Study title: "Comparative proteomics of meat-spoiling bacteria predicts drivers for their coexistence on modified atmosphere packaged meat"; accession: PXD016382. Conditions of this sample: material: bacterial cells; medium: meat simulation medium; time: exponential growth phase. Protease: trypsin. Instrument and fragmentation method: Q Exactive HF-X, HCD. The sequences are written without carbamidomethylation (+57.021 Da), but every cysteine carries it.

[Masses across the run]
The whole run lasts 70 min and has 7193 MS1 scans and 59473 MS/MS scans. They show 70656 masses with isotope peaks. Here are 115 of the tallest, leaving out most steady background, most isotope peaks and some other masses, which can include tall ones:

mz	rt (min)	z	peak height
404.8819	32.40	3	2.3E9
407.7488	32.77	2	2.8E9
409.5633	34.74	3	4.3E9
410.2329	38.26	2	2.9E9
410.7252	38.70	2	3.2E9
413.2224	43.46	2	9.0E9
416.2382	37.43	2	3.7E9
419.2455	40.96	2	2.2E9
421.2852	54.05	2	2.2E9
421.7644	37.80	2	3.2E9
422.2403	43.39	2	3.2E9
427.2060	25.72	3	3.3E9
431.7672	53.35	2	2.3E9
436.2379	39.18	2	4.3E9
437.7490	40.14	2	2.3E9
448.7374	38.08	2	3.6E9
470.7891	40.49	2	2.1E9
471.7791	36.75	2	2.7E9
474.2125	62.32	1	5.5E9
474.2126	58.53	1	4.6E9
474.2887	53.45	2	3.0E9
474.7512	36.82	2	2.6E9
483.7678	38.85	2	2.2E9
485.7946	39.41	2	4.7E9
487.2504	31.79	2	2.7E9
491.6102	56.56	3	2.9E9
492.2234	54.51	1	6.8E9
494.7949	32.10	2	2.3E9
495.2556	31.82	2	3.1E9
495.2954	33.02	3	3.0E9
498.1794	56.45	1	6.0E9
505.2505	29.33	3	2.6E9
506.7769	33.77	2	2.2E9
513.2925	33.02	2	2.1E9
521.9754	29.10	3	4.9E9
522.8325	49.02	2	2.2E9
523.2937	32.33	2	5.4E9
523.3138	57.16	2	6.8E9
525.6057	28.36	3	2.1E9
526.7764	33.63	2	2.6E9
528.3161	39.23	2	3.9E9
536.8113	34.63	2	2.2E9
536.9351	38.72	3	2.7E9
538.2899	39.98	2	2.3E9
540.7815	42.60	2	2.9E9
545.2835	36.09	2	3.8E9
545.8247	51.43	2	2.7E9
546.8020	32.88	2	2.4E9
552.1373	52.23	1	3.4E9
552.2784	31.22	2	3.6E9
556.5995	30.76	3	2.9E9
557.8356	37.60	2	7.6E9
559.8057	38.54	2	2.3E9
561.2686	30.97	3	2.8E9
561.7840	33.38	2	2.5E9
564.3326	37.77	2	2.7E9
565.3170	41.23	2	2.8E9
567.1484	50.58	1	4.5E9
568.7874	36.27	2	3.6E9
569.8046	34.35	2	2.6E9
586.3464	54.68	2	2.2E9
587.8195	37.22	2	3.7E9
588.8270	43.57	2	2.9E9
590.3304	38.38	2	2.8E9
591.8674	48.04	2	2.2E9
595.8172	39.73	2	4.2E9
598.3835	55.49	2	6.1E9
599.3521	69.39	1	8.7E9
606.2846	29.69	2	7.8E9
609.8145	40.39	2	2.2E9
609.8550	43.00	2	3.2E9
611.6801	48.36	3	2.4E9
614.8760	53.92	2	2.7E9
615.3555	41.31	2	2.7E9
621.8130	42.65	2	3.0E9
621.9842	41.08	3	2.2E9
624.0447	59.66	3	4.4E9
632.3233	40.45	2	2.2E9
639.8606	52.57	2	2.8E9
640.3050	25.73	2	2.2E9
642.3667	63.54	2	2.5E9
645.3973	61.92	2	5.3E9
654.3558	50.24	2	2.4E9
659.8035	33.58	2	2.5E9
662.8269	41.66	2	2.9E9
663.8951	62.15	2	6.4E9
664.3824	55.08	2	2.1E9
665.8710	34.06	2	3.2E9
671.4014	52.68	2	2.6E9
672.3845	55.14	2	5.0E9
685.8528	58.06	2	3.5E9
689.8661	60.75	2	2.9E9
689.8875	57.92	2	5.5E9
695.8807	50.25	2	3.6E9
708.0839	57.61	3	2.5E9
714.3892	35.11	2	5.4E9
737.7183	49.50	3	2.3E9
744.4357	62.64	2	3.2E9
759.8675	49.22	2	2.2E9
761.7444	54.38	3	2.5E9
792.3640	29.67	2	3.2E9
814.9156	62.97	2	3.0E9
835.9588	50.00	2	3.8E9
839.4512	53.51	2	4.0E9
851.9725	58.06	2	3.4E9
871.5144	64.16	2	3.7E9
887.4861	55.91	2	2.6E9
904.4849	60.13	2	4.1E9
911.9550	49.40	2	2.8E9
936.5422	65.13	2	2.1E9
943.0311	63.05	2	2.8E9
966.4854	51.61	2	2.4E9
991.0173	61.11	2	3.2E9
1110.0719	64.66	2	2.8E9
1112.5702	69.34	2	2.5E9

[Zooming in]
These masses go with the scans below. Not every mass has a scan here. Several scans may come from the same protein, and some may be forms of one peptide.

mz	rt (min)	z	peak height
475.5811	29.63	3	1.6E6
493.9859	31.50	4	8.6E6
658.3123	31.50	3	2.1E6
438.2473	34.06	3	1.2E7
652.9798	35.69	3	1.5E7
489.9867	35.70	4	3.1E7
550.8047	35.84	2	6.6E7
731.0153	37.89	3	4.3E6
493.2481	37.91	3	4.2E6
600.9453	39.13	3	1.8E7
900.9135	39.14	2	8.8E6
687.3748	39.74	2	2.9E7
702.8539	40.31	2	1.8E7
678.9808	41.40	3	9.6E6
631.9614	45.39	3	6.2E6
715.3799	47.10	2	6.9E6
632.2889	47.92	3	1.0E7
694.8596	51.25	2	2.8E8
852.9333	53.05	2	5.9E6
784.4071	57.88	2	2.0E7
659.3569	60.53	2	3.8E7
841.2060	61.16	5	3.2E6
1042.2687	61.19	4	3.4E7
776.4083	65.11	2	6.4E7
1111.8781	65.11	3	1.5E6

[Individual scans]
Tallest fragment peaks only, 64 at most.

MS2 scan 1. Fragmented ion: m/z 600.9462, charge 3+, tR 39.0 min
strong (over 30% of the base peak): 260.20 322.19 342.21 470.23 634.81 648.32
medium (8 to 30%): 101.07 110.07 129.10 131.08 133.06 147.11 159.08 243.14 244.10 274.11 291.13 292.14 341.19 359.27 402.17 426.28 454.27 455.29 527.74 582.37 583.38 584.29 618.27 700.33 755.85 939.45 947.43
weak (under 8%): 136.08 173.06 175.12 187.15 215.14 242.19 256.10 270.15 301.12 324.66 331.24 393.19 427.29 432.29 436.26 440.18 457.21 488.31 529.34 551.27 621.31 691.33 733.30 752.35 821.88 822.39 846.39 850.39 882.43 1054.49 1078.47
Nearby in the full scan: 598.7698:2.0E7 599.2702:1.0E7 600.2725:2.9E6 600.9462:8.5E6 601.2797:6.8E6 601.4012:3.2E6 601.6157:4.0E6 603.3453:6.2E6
Explained peaks: 101.07 -> imm Q, 110.07 -> imm H, 131.08 -> a(2), 159.08 -> b(2), 173.06 -> internal GD, 175.12 -> y(1), 187.15 -> internal TL-CO, 215.14 -> internal TL, 244.10 -> internal DQ, 256.10 -> b(3)-H2O, 274.11 -> b(3), 292.14 -> internal GPH, 301.12 -> internal GDQ, 322.19 -> y(2), 324.66 -> y(6)++, 393.19 -> y(7)++, 402.17 -> b(4), 470.23 -> y(9)++, 527.74 -> y(10)++, 551.27 -> y(5), 584.29 -> y(11)++, 634.81 -> y(12)++, 648.32 -> y(6), 691.33 -> y(13)-H2O++, 700.33 -> y(13)++, 755.85 -> y(14)-NH3++, 821.88 -> y(15)++, 850.39 -> y(16)++, 882.43 -> y(8), 939.45 -> y(9), 1054.49 -> y(10)
Proposed sequence: TGDQMTLDGPHPGGDFR, 99%
Source protein: Glyceraldehyde-3-phosphate dehydrogenase (gap, A0A2R7ZY66)

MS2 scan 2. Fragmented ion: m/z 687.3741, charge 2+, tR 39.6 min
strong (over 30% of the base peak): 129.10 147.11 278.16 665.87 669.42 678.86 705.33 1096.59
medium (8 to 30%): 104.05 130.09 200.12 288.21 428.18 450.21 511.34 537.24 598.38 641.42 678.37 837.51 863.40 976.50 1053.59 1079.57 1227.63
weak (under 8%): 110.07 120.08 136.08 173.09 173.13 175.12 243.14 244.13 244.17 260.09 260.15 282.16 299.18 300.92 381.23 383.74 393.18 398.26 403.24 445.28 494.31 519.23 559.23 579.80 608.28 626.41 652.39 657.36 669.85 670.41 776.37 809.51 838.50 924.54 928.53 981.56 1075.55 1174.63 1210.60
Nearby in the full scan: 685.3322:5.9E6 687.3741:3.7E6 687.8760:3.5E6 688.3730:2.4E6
Explained peaks: 104.05 -> imm M, 129.10 -> y(1)-H2O, 130.09 -> y(1)-NH3, 147.11 -> y(1), 200.12 -> b(1), 260.09 -> internal SGD, 260.15 -> y(2)-H2O, 278.16 -> y(2), 282.16 -> b(2)-NH3, 381.23 -> b(3)-NH3, 383.74 -> b(7)++, 393.18 -> y(3), 398.26 -> b(3), 428.18 -> internal PASGD, 450.21 -> y(4), 494.31 -> b(4)-NH3, 511.34 -> b(4), 519.23 -> y(5)-H2O, 537.24 -> y(5), 559.23 -> internal PASGDM, 598.38 -> b(5), 608.28 -> y(6), 641.42 -> a(6), 652.39 -> b(6)-NH3, 669.42 -> b(6), 678.37 -> prec-H2O++, 678.86 -> prec-NH3++, 705.33 -> y(7), 776.37 -> y(8), 809.51 -> a(8), 837.51 -> b(8), 863.40 -> y(9), 924.54 -> b(9), 976.50 -> y(10), 981.56 -> b(10), 1075.55 -> y(11), 1079.57 -> b(11)-NH3, 1096.59 -> b(11), 1174.63 -> y(12), 1210.60 -> b(12)-NH3, 1227.63 -> b(12)
Proposed sequence: (+43.01)-RVVISAPASGDMK, 85%
Source protein: Glyceraldehyde-3-phosphate dehydrogenase (gap, A0A2R7ZY66)

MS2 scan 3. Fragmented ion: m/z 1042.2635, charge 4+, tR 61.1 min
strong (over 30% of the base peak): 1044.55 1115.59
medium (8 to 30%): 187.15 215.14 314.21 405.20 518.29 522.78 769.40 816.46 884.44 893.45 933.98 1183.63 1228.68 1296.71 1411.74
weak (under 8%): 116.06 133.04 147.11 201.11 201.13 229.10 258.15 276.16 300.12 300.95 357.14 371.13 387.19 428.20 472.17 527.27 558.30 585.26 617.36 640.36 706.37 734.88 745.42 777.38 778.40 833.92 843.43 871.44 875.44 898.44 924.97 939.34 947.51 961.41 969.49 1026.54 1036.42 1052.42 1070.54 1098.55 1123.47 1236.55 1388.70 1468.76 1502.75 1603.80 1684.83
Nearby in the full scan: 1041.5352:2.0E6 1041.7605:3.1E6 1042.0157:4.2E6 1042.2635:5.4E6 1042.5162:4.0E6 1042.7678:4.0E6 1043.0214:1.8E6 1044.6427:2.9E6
Explained peaks: 133.04 -> imm C(cam), 147.11 -> y(1), 187.15 -> a(2), 201.11 -> internal PM-CO, 201.13 -> internal TV, 215.14 -> b(2), 229.10 -> internal PM, 258.15 -> y(2)-H2O, 276.16 -> y(2), 314.21 -> b(3), 387.19 -> y(3)-H2O, 405.20 -> y(3), 428.20 -> internal PMAQ, 518.29 -> y(4), 522.78 -> y(9)++, 527.27 -> internal PMAQV, 558.30 -> y(10)++, 617.36 -> y(5), 640.36 -> internal PMAQVL, 706.37 -> b(12)++, 734.88 -> b(13)++, 745.42 -> y(6), 769.40 -> b(14)-H2O++, 778.40 -> b(14)++, 816.46 -> y(7), 833.92 -> b(15)-H2O++, 884.44 -> b(16)-H2O++, 893.45 -> b(16)++, 933.98 -> b(17)-H2O++, 947.51 -> y(8), 1026.54 -> y(9)-H2O, 1044.55 -> y(9), 1070.54 -> b(9), 1115.59 -> y(10), 1183.63 -> b(10), 1228.68 -> y(11), 1296.71 -> b(11), 1388.70 -> y(12), 1411.74 -> b(12), 1468.76 -> b(13), 1502.75 -> y(13), 1603.80 -> y(14), 1684.83 -> b(15)
Proposed sequence: TIVYNVNHEILDGSETVISGASCTTNCLAPMAQVLEEK picked at isotope +2, 85%; TIVYNVNHEILDGSETVISGASCTTN(+0.98)CLAPMAQVLEEK picked at isotope +1, 15%
Source protein: Glyceraldehyde-3-phosphate dehydrogenase (gap, A0A2R7ZY66)

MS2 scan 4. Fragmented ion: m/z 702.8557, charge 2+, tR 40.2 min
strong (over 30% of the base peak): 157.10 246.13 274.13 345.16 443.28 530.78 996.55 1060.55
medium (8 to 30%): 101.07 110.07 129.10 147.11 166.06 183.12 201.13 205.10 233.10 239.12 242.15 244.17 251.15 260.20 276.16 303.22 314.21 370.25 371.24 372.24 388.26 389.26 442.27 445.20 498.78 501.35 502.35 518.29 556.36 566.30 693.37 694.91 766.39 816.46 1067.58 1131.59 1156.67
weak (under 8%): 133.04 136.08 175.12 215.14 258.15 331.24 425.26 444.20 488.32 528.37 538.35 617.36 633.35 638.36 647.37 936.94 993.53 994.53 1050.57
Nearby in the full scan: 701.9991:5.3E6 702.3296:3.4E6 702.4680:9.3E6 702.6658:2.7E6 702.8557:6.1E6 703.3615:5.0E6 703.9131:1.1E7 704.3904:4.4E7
Explained peaks: 101.07 -> imm Q, 129.10 -> y(1)-H2O, 133.04 -> a(1), 147.11 -> y(1), 246.13 -> a(2), 258.15 -> y(2)-H2O, 274.13 -> b(2), 276.16 -> y(2), 345.16 -> b(3), 444.20 -> internal PM(+15.99)AQ, 498.78 -> y(9)-CH4SO++, 518.29 -> y(4), 530.78 -> y(9)++, 566.30 -> y(10)++, 617.36 -> y(5), 816.46 -> y(7), 996.55 -> y(9)-CH4SO, 1060.55 -> y(9), 1067.58 -> y(10)-CH4SO, 1131.59 -> y(10)
Proposed sequence: CLAPM(+15.99)AQVLEEK, 98%
Source protein: Glyceraldehyde-3-phosphate dehydrogenase (gap, A0A2R7ZY66)

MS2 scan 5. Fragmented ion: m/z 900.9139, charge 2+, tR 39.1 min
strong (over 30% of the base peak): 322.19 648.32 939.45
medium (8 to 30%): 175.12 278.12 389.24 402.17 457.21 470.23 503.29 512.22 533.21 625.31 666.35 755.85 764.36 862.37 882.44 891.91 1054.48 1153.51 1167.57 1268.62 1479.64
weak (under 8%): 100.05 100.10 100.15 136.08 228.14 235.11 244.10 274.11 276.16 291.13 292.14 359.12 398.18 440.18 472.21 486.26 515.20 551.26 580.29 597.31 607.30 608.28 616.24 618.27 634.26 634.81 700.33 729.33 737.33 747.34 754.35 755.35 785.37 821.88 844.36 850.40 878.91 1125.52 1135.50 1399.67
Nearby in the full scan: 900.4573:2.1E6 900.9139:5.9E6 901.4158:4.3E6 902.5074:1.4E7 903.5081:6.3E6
Same neutral mass as scan 1, at another charge and at about the same time. Shared peaks include scan 1's y(8), y(9), y(9)++, y(10), y(12)++, y(13)++, y(15)++ and y(16)++.
Explained peaks: 175.12 -> y(1), 244.10 -> internal DQ, 274.11 -> b(3), 292.14 -> internal GPH, 322.19 -> y(2), 402.17 -> b(4), 470.23 -> y(9)++, 515.20 -> b(5)-H2O, 533.21 -> b(5), 551.26 -> y(5), 616.24 -> b(6)-H2O, 634.26 -> b(6), 634.81 -> y(12)++, 648.32 -> y(6), 700.33 -> y(13)++, 729.33 -> b(7)-H2O, 747.34 -> b(7), 755.35 -> y(14)-H2O++, 755.85 -> y(14)-NH3++, 764.36 -> y(14)++, 785.37 -> y(7), 821.88 -> y(15)++, 844.36 -> b(8)-H2O, 850.40 -> y(16)++, 862.37 -> b(8), 882.44 -> y(8), 891.91 -> prec-H2O++, 939.45 -> y(9), 1054.48 -> y(10), 1125.52 -> a(11), 1135.50 -> b(11)-H2O, 1153.51 -> b(11), 1167.57 -> y(11), 1268.62 -> y(12), 1399.67 -> y(13), 1479.64 -> b(15)
Proposed sequence: TGDQMTLDGPHPGGDFR, 99%
Source protein: Glyceraldehyde-3-phosphate dehydrogenase (gap, A0A2R7ZY66)

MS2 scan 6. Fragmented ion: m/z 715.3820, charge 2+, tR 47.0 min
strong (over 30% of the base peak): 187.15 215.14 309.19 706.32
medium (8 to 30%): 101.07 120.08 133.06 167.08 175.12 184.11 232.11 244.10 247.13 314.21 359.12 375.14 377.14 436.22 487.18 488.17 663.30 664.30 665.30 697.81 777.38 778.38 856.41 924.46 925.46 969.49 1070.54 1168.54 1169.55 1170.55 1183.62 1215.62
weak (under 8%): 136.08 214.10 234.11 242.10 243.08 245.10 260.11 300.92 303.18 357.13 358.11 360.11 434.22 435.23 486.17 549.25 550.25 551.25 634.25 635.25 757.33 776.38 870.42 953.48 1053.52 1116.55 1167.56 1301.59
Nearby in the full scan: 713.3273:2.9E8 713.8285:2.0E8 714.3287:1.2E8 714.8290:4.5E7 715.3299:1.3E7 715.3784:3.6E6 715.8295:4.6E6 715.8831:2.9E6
Explained peaks: 136.08 -> imm Y, 187.15 -> a(2), 215.14 -> b(2), 247.13 -> y(2), 314.21 -> b(3), 953.48 -> y(8), 1053.52 -> b(9)-NH3, 1070.54 -> b(9), 1116.55 -> y(9), 1183.62 -> b(10), 1215.62 -> y(10)
Proposed sequence: TIVYNVNHEILD, 70%
Source protein: Glyceraldehyde-3-phosphate dehydrogenase (gap, A0A2R7ZY66), if the peptide is right

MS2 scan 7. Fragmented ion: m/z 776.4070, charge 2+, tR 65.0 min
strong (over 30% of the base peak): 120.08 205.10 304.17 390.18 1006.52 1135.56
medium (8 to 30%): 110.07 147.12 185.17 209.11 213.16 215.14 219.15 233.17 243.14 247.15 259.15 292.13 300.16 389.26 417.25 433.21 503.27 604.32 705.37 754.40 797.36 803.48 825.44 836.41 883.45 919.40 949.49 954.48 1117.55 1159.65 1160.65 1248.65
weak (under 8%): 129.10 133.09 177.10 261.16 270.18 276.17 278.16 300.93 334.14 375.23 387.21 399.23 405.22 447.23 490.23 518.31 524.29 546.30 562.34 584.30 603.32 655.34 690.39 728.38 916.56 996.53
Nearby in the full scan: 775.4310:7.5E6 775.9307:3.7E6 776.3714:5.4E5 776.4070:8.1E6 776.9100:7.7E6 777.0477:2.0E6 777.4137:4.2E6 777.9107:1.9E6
Explained peaks: 110.07 -> imm H, 120.08 -> imm F, 177.10 -> a(2), 185.17 -> internal VI-CO, 205.10 -> b(2), 209.11 -> internal HA, 213.16 -> internal VI, 215.14 -> internal TI, 243.14 -> internal IE, 270.18 -> internal GVI, 276.17 -> a(3), 300.16 -> internal IEG, 304.17 -> b(3), 389.26 -> a(4), 390.18 -> y(3), 399.23 -> internal GVIE, 417.25 -> b(4), 447.23 -> internal LMTT, 503.27 -> y(4), 518.31 -> a(5), 546.30 -> b(5), 603.32 -> b(6), 604.32 -> y(5), 705.37 -> y(6), 836.41 -> y(7), 949.49 -> y(8), 1006.52 -> y(9), 1117.55 -> y(10)-H2O, 1135.56 -> y(10), 1248.65 -> y(11)
Proposed sequence: FGVIEGLMTTIHAY, 99%
Source protein: Glyceraldehyde-3-phosphate dehydrogenase (gap, A0A2R7ZY66)

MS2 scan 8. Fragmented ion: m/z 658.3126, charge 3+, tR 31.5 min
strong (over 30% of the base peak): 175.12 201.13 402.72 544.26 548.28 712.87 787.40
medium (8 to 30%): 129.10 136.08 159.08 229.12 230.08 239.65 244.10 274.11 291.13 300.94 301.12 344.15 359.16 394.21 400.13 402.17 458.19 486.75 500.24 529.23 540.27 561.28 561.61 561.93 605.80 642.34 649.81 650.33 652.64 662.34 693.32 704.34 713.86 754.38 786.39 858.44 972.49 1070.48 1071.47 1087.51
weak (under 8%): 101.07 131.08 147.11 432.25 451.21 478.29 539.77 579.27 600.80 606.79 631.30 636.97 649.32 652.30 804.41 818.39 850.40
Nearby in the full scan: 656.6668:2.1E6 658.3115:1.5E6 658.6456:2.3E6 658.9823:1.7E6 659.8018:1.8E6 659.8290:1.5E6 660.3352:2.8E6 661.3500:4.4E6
Against scan 1, the neutral mass is about 172.10 Da heavier. Recurring here: scan 1's b(2), b(3), b(4) and y(1). Shifted by that mass, divided by the ion's charge: scan 1's y(13)++ to 786.39 (y(14)++ here).
Explained peaks: 101.07 -> imm Q, 131.08 -> a(2), 159.08 -> b(2), 175.12 -> y(1), 230.08 -> internal GGD, 239.65 -> y(3)++, 274.11 -> b(3), 301.12 -> internal GDQ, 402.17 -> b(4), 402.72 -> y(7)++, 478.29 -> y(3), 539.77 -> y(10)-NH3++, 540.27 -> y(10)-NH3++ isotope, 548.28 -> y(10)++, 605.80 -> y(11)++, 636.97 -> prec-CH4SO+++, 652.30 -> prec-H2O+++, 652.64 -> prec-NH3+++, 662.34 -> y(12)++, 704.34 -> y(13)-NH3++, 712.87 -> y(13)++, 754.38 -> y(14)-CH4SO++, 786.39 -> y(14)++, 787.40 -> y(7)-NH3, 804.41 -> y(7)
Proposed sequence: TGDQM(+15.99)TLDGPHPGGDFRR, 99%
Source protein: Glyceraldehyde-3-phosphate dehydrogenase (gap, A0A2R7ZY66)

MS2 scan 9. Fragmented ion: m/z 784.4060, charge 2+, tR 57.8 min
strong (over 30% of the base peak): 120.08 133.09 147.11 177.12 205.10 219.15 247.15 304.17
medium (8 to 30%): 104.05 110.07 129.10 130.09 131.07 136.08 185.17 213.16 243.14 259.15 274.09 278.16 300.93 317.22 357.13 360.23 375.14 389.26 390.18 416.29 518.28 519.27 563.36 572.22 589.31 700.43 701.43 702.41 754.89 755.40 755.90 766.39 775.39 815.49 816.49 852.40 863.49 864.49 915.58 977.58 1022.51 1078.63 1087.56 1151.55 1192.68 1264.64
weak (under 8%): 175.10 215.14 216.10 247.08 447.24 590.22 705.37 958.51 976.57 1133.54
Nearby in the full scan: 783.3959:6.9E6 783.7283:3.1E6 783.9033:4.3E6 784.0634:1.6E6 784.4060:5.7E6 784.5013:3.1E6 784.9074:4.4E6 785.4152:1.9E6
Against scan 7, the neutral mass is about 16.00 Da heavier. Shared peaks include that scan's b(2), b(3), y(3) and y(6). Shifted by that mass: that scan's y(7) to 852.40, y(9) to 1022.51, y(10) to 1151.55, y(11) to 1264.64.
Explained peaks: 104.05 -> imm M, 110.07 -> imm H, 120.08 -> imm F, 136.08 -> imm Y, 205.10 -> b(2), 304.17 -> b(3), 390.18 -> y(3), 705.37 -> y(6), 775.39 -> prec-H2O++, 852.40 -> y(7), 958.51 -> y(9)-CH4SO, 1022.51 -> y(9), 1087.56 -> y(10)-CH4SO, 1133.54 -> y(10)-H2O, 1151.55 -> y(10), 1264.64 -> y(11)
Proposed sequence: FGVIEGLM(+15.99)TTIHAY, 99%
Source protein: Glyceraldehyde-3-phosphate dehydrogenase (gap, A0A2R7ZY66)

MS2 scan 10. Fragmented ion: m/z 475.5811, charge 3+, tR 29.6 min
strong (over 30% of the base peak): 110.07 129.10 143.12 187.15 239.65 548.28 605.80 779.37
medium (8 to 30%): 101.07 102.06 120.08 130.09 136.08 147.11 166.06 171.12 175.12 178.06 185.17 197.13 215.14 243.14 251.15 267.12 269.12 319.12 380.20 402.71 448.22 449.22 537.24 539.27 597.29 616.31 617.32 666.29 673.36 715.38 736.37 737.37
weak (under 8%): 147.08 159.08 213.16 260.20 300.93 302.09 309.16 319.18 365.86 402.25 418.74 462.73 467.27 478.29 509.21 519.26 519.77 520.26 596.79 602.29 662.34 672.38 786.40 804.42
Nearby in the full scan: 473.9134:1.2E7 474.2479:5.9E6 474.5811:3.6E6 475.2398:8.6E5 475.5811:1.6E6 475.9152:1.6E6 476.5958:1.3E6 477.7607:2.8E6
Compared with scan 8, the neutral mass is about 548.19 Da lighter. Recurring here: scan 8's y(1), y(3), y(3)++, y(7), y(7)++, y(10)++, y(11)++ and y(12)++.
Explained peaks: 110.07 -> imm H, 120.08 -> imm F, 175.12 -> y(1), 187.15 -> a(2), 197.13 -> b(2)-H2O, 215.14 -> b(2), 239.65 -> y(3)++, 365.86 -> y(10)+++, 402.71 -> y(7)++, 462.73 -> y(8)-NH3++, 478.29 -> y(3), 519.77 -> y(9)++, 539.27 -> y(10)-H2O++, 548.28 -> y(10)++, 596.79 -> y(11)-H2O++, 597.29 -> y(11)-NH3++, 605.80 -> y(11)++, 662.34 -> y(12)++, 786.40 -> y(7)-H2O, 804.42 -> y(7)
Proposed sequence: TLDGPHPGGDFRR, 99%
Source protein: Glyceraldehyde-3-phosphate dehydrogenase (gap, A0A2R7ZY66)

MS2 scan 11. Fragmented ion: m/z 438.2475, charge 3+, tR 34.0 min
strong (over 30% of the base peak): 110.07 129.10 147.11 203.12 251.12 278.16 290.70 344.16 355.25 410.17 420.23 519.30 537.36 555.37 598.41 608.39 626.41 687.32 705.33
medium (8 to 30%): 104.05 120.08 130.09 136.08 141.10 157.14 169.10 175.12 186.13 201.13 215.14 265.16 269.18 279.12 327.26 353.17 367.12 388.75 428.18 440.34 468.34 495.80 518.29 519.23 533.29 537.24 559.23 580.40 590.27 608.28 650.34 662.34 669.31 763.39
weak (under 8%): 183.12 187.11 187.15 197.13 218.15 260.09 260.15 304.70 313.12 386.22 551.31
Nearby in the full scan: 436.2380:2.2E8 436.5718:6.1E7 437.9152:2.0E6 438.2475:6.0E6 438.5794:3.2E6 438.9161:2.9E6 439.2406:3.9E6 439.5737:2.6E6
Explained peaks: 104.05 -> imm M, 120.08 -> b(2)-NH3++, 129.10 -> y(1)-H2O, 130.09 -> y(1)-NH3, 141.10 -> internal AP-CO, 147.11 -> y(1), 169.10 -> internal AP, 183.12 -> internal IS(-18.01), 260.09 -> internal SGD, 260.15 -> y(2)-H2O, 269.18 -> b(5)++, 278.16 -> y(2), 304.70 -> b(6)++, 327.26 -> a(3), 344.16 -> y(7)-H2O++, 353.17 -> y(7)++, 355.25 -> b(3), 388.75 -> b(8)++, 428.18 -> internal PASGD, 440.34 -> a(4), 468.34 -> b(4), 518.29 -> b(11)++, 519.23 -> y(5)-H2O, 537.24 -> y(5), 537.36 -> b(5), 559.23 -> internal PASGDM, 580.40 -> a(6), 590.27 -> y(6)-H2O, 608.28 -> y(6), 608.39 -> b(6), 687.32 -> y(7)-H2O, 705.33 -> y(7)
Proposed sequence: RVVIS(-18.01)APASGDMK, 30%; RVVISAPASGD(-18.01)MK, 15%; RVVISAPAS(-18.01)GDMK, 10%
Source protein: Glyceraldehyde-3-phosphate dehydrogenase (gap, A0A2R7ZY66), if the peptide is right

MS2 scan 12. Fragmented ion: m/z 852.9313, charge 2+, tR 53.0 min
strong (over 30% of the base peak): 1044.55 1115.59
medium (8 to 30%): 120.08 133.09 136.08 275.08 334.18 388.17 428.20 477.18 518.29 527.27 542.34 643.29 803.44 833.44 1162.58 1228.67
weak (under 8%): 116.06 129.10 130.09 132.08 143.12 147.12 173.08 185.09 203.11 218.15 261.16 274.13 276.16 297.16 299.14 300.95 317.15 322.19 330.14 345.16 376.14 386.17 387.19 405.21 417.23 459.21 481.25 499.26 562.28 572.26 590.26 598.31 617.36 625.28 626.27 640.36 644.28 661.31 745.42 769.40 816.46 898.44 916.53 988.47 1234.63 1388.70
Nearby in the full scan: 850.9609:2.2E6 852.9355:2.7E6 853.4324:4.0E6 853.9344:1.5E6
Against scan 4, the neutral mass is about 300.15 Da heavier. Shared peaks include that scan's y(1), y(2), y(4), y(5) and y(7).
Explained peaks: 129.10 -> y(1)-H2O, 130.09 -> y(1)-NH3, 147.12 -> y(1), 185.09 -> b(2)-H2O, 203.11 -> b(2), 274.13 -> internal CL, 275.08 -> internal NC, 276.16 -> y(2), 299.14 -> b(3)-H2O, 317.15 -> b(3), 345.16 -> internal CLA, 376.14 -> internal TNC, 387.19 -> y(3)-H2O, 388.17 -> internal NCL, 405.21 -> y(3), 428.20 -> internal PMAQ, 477.18 -> b(4), 518.29 -> y(4), 527.27 -> internal PMAQV, 572.26 -> b(5)-H2O, 590.26 -> b(5), 617.36 -> y(5), 640.36 -> internal PMAQVL, 643.29 -> b(6)-H2O, 644.28 -> b(6)-NH3, 661.31 -> b(6), 745.42 -> y(6), 816.46 -> y(7), 1044.55 -> y(9), 1115.59 -> y(10), 1228.67 -> y(11), 1388.70 -> y(12)
Proposed sequence: TTNCLAPMAQVLEEK, 99%
Source protein: Glyceraldehyde-3-phosphate dehydrogenase (gap, A0A2R7ZY66)

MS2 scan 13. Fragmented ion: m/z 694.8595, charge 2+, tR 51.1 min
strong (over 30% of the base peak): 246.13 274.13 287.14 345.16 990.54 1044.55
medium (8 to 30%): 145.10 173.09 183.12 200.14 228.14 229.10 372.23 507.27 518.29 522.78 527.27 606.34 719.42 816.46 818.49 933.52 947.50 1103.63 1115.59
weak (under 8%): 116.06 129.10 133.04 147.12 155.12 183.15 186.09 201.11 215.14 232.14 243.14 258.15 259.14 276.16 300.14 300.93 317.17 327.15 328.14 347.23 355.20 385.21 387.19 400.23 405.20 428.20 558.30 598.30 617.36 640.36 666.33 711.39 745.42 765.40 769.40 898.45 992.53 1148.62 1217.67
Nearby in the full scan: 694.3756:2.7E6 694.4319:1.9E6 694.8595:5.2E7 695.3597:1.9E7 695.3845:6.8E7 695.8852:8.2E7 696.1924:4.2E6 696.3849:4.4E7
Relative to scan 4, the neutral mass is about 15.99 Da lighter. Recurring here: scan 4's b(2), b(3), y(1), y(2), y(4), y(5) and y(7). Moved by the same mass, divided by the ion's charge: that scan's y(9) to 1044.55, y(9)++ to 522.78, y(10) to 1115.59, y(10)++ to 558.30.
Explained peaks: 129.10 -> y(1)-H2O, 133.04 -> a(1), 147.12 -> y(1), 200.14 -> internal QV-CO, 201.11 -> internal PM-CO, 215.14 -> internal LE-CO, 228.14 -> internal QV, 229.10 -> internal PM, 243.14 -> internal LE, 246.13 -> a(2), 258.15 -> y(2)-H2O, 274.13 -> b(2), 276.16 -> y(2), 300.14 -> internal APM, 317.17 -> a(3), 327.15 -> b(3)-H2O, 345.16 -> b(3), 387.19 -> y(3)-H2O, 405.20 -> y(3), 428.20 -> internal PMAQ, 518.29 -> y(4), 522.78 -> y(9)++, 527.27 -> internal PMAQV, 558.30 -> y(10)++, 617.36 -> y(5), 640.36 -> internal PMAQVL, 745.42 -> y(6), 816.46 -> y(7), 947.50 -> y(8), 1044.55 -> y(9), 1115.59 -> y(10)
Proposed sequence: CLAPMAQVLEEK, 99%
Source protein: Glyceraldehyde-3-phosphate dehydrogenase (gap, A0A2R7ZY66)

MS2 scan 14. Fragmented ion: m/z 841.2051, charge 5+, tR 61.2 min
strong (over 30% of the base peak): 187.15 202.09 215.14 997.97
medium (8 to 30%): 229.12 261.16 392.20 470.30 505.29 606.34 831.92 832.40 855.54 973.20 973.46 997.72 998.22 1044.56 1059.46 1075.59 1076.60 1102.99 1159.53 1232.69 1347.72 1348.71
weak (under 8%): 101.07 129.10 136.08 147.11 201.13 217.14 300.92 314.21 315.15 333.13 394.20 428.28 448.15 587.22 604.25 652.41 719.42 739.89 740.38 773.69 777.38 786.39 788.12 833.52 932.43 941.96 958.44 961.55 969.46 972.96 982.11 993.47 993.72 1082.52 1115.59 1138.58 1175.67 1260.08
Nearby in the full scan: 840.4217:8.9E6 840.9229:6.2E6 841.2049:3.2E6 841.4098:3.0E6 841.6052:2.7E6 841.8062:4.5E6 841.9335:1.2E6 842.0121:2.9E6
Explained peaks: nothing assigned
Proposed sequence: no reliable match

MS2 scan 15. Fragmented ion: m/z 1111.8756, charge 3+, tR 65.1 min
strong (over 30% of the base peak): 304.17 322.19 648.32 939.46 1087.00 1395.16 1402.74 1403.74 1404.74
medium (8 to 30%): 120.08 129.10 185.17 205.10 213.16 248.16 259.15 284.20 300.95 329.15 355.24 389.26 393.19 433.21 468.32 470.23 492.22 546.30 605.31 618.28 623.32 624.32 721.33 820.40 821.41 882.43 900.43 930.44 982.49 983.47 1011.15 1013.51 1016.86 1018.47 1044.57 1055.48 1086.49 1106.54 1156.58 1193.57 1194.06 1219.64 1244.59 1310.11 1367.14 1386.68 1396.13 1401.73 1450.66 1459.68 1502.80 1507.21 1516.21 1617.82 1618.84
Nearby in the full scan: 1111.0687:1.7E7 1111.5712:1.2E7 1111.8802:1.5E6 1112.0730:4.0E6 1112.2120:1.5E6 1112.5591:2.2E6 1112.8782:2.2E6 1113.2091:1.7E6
Against scan 1, this peptide measures about 1532.79 Da heavier. The peaks in common include that scan's y(2), y(6), y(7)++, y(8), y(9) and y(9)++.
Explained peaks: 120.08 -> imm F, 205.10 -> b(2), 304.17 -> b(3), 322.19 -> y(2), 393.19 -> y(7)++, 470.23 -> y(9)++, 546.30 -> b(5), 648.32 -> y(6), 882.43 -> y(8), 939.46 -> y(9), 1086.49 -> y(20)++, 1450.66 -> y(27)-NH3++, 1507.21 -> y(28)-NH3++
Proposed sequence: FGVIEGLMTTIHAYTGDQMTLDGPHPGGDFR, 90%
Source protein: Glyceraldehyde-3-phosphate dehydrogenase (gap, A0A2R7ZY66)

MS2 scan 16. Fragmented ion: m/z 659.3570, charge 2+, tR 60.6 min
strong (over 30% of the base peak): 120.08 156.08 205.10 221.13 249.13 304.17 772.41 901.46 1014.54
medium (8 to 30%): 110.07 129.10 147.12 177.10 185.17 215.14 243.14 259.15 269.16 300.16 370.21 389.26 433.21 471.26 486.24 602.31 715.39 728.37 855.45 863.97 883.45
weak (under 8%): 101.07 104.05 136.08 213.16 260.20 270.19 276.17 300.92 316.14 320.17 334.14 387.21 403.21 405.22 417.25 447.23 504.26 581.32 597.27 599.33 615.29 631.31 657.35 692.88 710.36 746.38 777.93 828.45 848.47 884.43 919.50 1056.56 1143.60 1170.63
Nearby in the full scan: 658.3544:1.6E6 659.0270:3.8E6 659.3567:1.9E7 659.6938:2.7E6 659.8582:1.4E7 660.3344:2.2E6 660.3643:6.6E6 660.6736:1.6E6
Compared with scan 7, the neutral mass is about 234.10 Da lighter. The peaks in common include that scan's b(2), b(3) and b(4). Shifted by that mass: scan 7's y(3) to 156.08 (y(1) here), y(4) to 269.16 (y(2) here), y(5) to 370.21 (y(3) here), y(6) to 471.26 (y(4) here), y(7) to 602.31 (y(5) here).
Explained peaks: 104.05 -> imm M, 110.07 -> imm H, 120.08 -> imm F, 156.08 -> y(1), 177.10 -> a(2), 185.17 -> internal VI-CO, 205.10 -> b(2), 213.16 -> internal VI, 215.14 -> internal TI, 243.14 -> internal IE, 269.16 -> y(2), 276.17 -> a(3), 300.16 -> internal IEG, 304.17 -> b(3), 370.21 -> y(3), 389.26 -> a(4), 403.21 -> internal GLMT, 417.25 -> b(4), 447.23 -> internal LMTT, 471.26 -> y(4), 602.31 -> y(5), 715.39 -> y(6), 772.41 -> y(7), 883.45 -> y(8)-H2O, 901.46 -> y(8), 1014.54 -> y(9), 1170.63 -> y(11)
Proposed sequence: FGVIEGLMTTIH, 99%
Source protein: Glyceraldehyde-3-phosphate dehydrogenase (gap, A0A2R7ZY66)

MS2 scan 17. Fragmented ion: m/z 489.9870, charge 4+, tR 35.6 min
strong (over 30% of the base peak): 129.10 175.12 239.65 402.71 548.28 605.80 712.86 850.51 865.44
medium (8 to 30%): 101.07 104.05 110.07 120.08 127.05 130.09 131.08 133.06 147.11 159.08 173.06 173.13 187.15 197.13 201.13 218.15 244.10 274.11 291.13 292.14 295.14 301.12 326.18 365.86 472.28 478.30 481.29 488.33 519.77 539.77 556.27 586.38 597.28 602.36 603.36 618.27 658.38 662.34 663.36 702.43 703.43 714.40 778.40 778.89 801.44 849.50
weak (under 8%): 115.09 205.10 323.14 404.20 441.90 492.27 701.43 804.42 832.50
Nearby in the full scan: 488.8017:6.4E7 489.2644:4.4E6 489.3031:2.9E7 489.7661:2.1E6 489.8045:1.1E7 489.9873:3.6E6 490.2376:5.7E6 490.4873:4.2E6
Against scan 8, this peptide measures about 16.00 Da lighter. The peaks in common include scan 8's y(3), y(3)++, y(7), y(7)++, y(10)++, y(11)++, y(12)++ and y(13)++.
Explained peaks: 101.07 -> imm Q, 104.05 -> imm M, 110.07 -> imm H, 120.08 -> imm F, 131.08 -> a(2), 159.08 -> b(2), 173.06 -> internal GD, 175.12 -> y(1), 239.65 -> y(3)++, 244.10 -> internal DQ, 274.11 -> b(3), 292.14 -> internal GPH, 301.12 -> internal GDQ, 365.86 -> y(10)+++, 402.71 -> y(7)++, 404.20 -> y(11)+++, 441.90 -> y(12)+++, 478.30 -> y(3), 519.77 -> y(9)++, 539.77 -> y(10)-NH3++, 548.28 -> y(10)++, 597.28 -> y(11)-NH3++, 605.80 -> y(11)++, 662.34 -> y(12)++, 712.86 -> y(13)++, 804.42 -> y(7)
Proposed sequence: TGDQMTLDGPHPGGDFRR, 99%
Source protein: Glyceraldehyde-3-phosphate dehydrogenase (gap, A0A2R7ZY66)

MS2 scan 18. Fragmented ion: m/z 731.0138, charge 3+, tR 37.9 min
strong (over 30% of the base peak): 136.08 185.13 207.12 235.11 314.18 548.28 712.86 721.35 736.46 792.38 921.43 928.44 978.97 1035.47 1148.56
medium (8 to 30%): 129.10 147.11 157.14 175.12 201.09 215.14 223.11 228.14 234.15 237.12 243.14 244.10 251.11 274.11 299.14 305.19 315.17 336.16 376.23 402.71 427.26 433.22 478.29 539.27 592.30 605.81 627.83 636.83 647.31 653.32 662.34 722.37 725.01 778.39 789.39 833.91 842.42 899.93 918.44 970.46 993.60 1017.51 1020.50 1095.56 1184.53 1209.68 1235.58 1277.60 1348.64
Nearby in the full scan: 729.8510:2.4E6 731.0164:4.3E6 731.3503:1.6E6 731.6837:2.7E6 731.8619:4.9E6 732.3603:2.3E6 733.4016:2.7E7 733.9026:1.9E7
Compared with scan 17, the neutral mass is about 234.10 Da heavier. Recurring here: that scan's y(1), y(3), y(7)++, y(10)++, y(12)++ and y(13)++.
Explained peaks: 136.08 -> imm Y, 175.12 -> y(1), 207.12 -> a(2), 215.14 -> internal TL, 235.11 -> b(2), 244.10 -> internal DQ, 274.11 -> internal TGD, 336.16 -> b(3), 402.71 -> y(7)++, 478.29 -> y(3), 539.27 -> y(10)-H2O++, 548.28 -> y(10)++, 662.34 -> y(12)++, 712.86 -> y(13)++, 725.01 -> prec-H2O+++, 778.39 -> y(14)++, 833.91 -> y(15)-NH3++, 842.42 -> y(15)++, 899.93 -> y(16)++, 928.44 -> y(17)++, 978.97 -> y(18)++, 1095.56 -> y(10)
Proposed sequence: AYTGDQMTLDGPHPGGDFRR, 99%
Source protein: Glyceraldehyde-3-phosphate dehydrogenase (gap, A0A2R7ZY66)

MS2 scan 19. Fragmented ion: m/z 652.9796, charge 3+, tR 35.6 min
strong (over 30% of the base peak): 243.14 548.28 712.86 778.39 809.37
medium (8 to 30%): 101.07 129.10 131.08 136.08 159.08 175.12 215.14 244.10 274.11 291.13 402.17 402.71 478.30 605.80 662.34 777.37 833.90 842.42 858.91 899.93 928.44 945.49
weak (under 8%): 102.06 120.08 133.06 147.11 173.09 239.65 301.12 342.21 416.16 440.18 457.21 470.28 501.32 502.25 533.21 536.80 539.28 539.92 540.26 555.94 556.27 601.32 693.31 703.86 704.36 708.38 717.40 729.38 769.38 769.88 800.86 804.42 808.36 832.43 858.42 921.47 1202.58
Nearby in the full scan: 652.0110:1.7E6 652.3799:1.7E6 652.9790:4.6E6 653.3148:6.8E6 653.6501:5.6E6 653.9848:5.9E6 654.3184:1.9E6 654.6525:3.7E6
Same neutral mass as scan 17, in a different charge state and at about the same time. Recurring here: that scan's y(3), y(3)++, y(7), y(7)++, y(10)++, y(11)++, y(12)++ and y(13)++.
Explained peaks: 101.07 -> imm Q, 120.08 -> imm F, 131.08 -> a(2), 159.08 -> b(2), 175.12 -> y(1), 215.14 -> internal TL, 239.65 -> y(3)++, 244.10 -> internal DQ, 274.11 -> b(3), 301.12 -> internal GDQ, 402.17 -> b(4), 402.71 -> y(7)++, 478.30 -> y(3), 533.21 -> b(5), 539.28 -> y(10)-H2O++, 548.28 -> y(10)++, 605.80 -> y(11)++, 662.34 -> y(12)++, 703.86 -> y(13)-H2O++, 704.36 -> y(13)-NH3++, 712.86 -> y(13)++, 769.38 -> y(14)-H2O++, 769.88 -> y(14)-H2O++ isotope, 778.39 -> y(14)++, 804.42 -> y(7), 833.90 -> y(15)-NH3++, 842.42 -> y(15)++, 899.93 -> y(16)++, 928.44 -> y(17)++
Proposed sequence: TGDQMTLDGPHPGGDFRR, 99%
Source protein: Glyceraldehyde-3-phosphate dehydrogenase (gap, A0A2R7ZY66)

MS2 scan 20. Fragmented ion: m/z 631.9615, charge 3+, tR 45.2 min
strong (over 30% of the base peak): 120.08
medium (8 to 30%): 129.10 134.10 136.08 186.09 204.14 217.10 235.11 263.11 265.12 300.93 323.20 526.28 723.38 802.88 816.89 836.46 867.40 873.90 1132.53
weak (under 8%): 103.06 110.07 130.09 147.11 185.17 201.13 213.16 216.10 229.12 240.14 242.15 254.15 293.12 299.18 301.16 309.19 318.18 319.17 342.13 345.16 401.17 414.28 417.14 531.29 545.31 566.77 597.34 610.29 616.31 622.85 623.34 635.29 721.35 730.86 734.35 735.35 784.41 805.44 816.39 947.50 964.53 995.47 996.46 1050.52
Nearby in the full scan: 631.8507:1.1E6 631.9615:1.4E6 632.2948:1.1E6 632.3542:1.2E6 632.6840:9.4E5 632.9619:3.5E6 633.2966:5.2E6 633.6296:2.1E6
Explained peaks: 110.07 -> imm H, 120.08 -> imm F, 129.10 -> y(1)-H2O, 130.09 -> y(1)-NH3, 136.08 -> imm Y, 147.11 -> y(1), 201.13 -> internal VE-CO, 204.14 -> y(2), 229.12 -> internal VE, 235.11 -> a(2), 263.11 -> b(2), 301.16 -> y(3)-NH3, 318.18 -> y(3), 401.17 -> internal GDVE, 417.14 -> b(4)-H2O, 531.29 -> y(5), 566.77 -> y(10)++, 616.31 -> y(11)++, 721.35 -> y(13)-H2O++, 816.39 -> y(15)++, 816.89 -> y(15)++ isotope, 873.90 -> y(16)++, 995.47 -> y(9), 1132.53 -> y(10)
Proposed sequence: FDGDVEVHD(-18.01)GYFNVNGK, 80%
Source protein: Glyceraldehyde-3-phosphate dehydrogenase (gap, A0A2R7ZY66), if the peptide is right

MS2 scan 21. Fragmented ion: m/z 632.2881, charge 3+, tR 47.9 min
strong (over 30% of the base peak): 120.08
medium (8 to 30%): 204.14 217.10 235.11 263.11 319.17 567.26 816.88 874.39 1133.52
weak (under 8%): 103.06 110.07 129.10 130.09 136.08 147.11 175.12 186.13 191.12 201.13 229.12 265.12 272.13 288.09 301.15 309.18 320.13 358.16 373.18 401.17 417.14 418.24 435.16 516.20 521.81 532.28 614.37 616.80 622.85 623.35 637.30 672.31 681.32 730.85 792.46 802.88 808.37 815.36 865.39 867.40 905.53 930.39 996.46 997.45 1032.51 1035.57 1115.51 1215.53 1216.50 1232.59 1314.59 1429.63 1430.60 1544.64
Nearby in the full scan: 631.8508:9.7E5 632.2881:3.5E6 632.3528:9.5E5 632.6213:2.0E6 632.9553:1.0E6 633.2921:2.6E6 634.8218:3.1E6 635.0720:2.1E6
Explained peaks: 110.07 -> imm H, 120.08 -> imm F, 129.10 -> y(1)-H2O, 130.09 -> y(1)-NH3, 136.08 -> imm Y, 147.11 -> y(1), 186.13 -> y(2)-H2O, 201.13 -> internal VE-CO, 204.14 -> y(2), 229.12 -> internal VE, 235.11 -> a(2), 263.11 -> b(2), 272.13 -> internal GDV, 288.09 -> internal DGD, 301.15 -> y(3), 320.13 -> b(3), 401.17 -> internal GDVE, 417.14 -> b(4)-H2O, 435.16 -> b(4), 567.26 -> y(10)++, 616.80 -> y(11)++, 672.31 -> y(12)-H2O++, 681.32 -> y(12)++, 730.85 -> y(13)++, 808.37 -> y(15)-NH3++, 816.88 -> y(15)++, 865.39 -> y(16)-H2O++, 874.39 -> y(16)++, 996.46 -> y(9), 1115.51 -> y(10)-H2O, 1133.52 -> y(10), 1216.50 -> b(11)-H2O, 1232.59 -> y(11)
Proposed sequence: FDGDVEVHDGYFNVN(-17.03)GK, 50%; FDGDVEVHDGYFN(-17.03)VNGK, 20%
Source protein: Glyceraldehyde-3-phosphate dehydrogenase (gap, A0A2R7ZY66), if the peptide is right

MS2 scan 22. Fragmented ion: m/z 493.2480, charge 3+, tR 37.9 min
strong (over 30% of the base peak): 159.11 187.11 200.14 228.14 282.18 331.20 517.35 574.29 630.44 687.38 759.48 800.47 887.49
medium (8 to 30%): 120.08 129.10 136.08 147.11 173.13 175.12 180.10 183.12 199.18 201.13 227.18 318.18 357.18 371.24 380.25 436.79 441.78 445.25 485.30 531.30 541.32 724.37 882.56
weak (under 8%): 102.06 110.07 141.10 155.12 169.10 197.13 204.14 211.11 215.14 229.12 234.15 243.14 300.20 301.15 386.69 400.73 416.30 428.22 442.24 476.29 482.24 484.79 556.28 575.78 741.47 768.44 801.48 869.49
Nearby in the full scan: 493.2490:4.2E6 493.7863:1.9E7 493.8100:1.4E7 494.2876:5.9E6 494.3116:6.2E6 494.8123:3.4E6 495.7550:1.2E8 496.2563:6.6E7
Explained peaks: 102.06 -> imm E, 110.07 -> imm H, 120.08 -> imm F, 129.10 -> y(1)-H2O, 136.08 -> imm Y, 147.11 -> y(1), 187.11 -> y(2)-NH3, 201.13 -> a(2), 204.14 -> y(2), 211.11 -> b(2)-H2O, 229.12 -> b(2), 300.20 -> a(3), 301.15 -> y(3)-NH3, 318.18 -> y(3), 531.30 -> y(5), 575.78 -> y(10)++
Proposed sequence: VEVHDGYFNVNGK, 80%
Source protein: Glyceraldehyde-3-phosphate dehydrogenase (gap, A0A2R7ZY66), if the peptide is right

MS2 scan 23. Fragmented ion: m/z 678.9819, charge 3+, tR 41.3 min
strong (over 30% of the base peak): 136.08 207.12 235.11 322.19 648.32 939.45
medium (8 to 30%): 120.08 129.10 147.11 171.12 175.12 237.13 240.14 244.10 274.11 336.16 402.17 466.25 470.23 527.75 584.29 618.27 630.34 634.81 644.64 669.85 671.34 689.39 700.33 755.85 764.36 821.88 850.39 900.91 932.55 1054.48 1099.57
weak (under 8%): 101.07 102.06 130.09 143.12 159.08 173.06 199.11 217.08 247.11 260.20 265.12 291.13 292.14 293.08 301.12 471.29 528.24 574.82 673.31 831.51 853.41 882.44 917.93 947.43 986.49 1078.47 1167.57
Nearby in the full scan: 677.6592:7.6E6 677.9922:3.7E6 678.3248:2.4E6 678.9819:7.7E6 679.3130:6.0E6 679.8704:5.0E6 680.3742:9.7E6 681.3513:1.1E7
Against scan 18, the neutral mass is about 156.10 Da lighter. Recurring here: that scan's b(2), b(3) and y(1). Shifted by that mass, divided by the ion's charge: that scan's y(3) to 322.19 (y(2) here), y(10) to 939.45 (y(9) here), y(10)++ to 470.23 (y(9)++ here), y(12)++ to 584.29 (y(11)++ here), y(13)++ to 634.81 (y(12)++ here).
Explained peaks: 101.07 -> imm Q, 120.08 -> imm F, 136.08 -> imm Y, 159.08 -> internal TG, 173.06 -> internal GD, 175.12 -> y(1), 207.12 -> a(2), 235.11 -> b(2), 237.13 -> internal YT-CO, 244.10 -> internal DQ, 265.12 -> internal YT, 274.11 -> internal TGD, 292.14 -> internal GPH, 301.12 -> internal GDQ, 322.19 -> y(2), 336.16 -> b(3), 402.17 -> internal TGDQ, 470.23 -> y(9)++, 527.75 -> y(10)++, 584.29 -> y(11)++, 634.81 -> y(12)++, 648.32 -> y(6), 673.31 -> prec-NH3+++, 700.33 -> y(13)++, 755.85 -> y(14)-NH3++, 764.36 -> y(14)++, 821.88 -> y(15)++, 850.39 -> y(16)++, 882.44 -> y(8), 900.91 -> y(17)++, 939.45 -> y(9), 1054.48 -> y(10), 1078.47 -> b(10)-H2O, 1167.57 -> y(11)
Proposed sequence: AYTGDQMTLDGPHPGGDFR, 99%
Source protein: Glyceraldehyde-3-phosphate dehydrogenase (gap, A0A2R7ZY66)

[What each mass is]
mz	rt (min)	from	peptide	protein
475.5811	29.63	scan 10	TLDGPHPGGDFRR	gap
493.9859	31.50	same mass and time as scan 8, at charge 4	TGDQM(+15.99)TLDGPHPGGDFRR	gap
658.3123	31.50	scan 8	TGDQM(+15.99)TLDGPHPGGDFRR	gap
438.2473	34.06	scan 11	RVVIS(-18.01)APASGDMK (only a guess)	gap, if the peptide is right
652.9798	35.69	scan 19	TGDQMTLDGPHPGGDFRR	gap
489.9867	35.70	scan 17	TGDQMTLDGPHPGGDFRR	gap
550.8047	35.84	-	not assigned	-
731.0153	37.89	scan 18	AYTGDQMTLDGPHPGGDFRR	gap
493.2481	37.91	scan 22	VEVHDGYFNVNGK (uncertain)	gap, if the peptide is right
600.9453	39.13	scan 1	TGDQMTLDGPHPGGDFR	gap
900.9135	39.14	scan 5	TGDQMTLDGPHPGGDFR	gap
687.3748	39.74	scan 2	(+43.01)-RVVISAPASGDMK	gap
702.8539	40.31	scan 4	CLAPM(+15.99)AQVLEEK	gap
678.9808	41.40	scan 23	AYTGDQMTLDGPHPGGDFR	gap
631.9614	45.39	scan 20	FDGDVEVHD(-18.01)GYFNVNGK (uncertain)	gap, if the peptide is right
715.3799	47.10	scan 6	TIVYNVNHEILD (uncertain)	gap, if the peptide is right
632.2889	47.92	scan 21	FDGDVEVHDGYFNVN(-17.03)GK (uncertain)	gap, if the peptide is right
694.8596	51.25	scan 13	CLAPMAQVLEEK	gap
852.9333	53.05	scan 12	TTNCLAPMAQVLEEK	gap
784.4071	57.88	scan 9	FGVIEGLM(+15.99)TTIHAY	gap
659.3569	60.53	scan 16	FGVIEGLMTTIH	gap
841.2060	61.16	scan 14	not assigned	-
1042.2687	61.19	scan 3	TIVYNVNHEILDGSETVISGASCTTNCLAPMAQVLEEK picked at isotope +2	gap
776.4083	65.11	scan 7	FGVIEGLMTTIHAY	gap
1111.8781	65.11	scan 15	FGVIEGLMTTIHAYTGDQMTLDGPHPGGDFR	gap

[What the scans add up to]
- Scans 1, 2, 3, 4, 5, 7, 8, 9, 10, 12, 13, 15, 16, 17, 18, 19 and 23: 12 peptides of Glyceraldehyde-3-phosphate dehydrogenase (gap, A0A2R7ZY66). These scans cover residues 116-198 of its 334 residues. Scans 6, 11, 20, 21 and 22 may belong here too.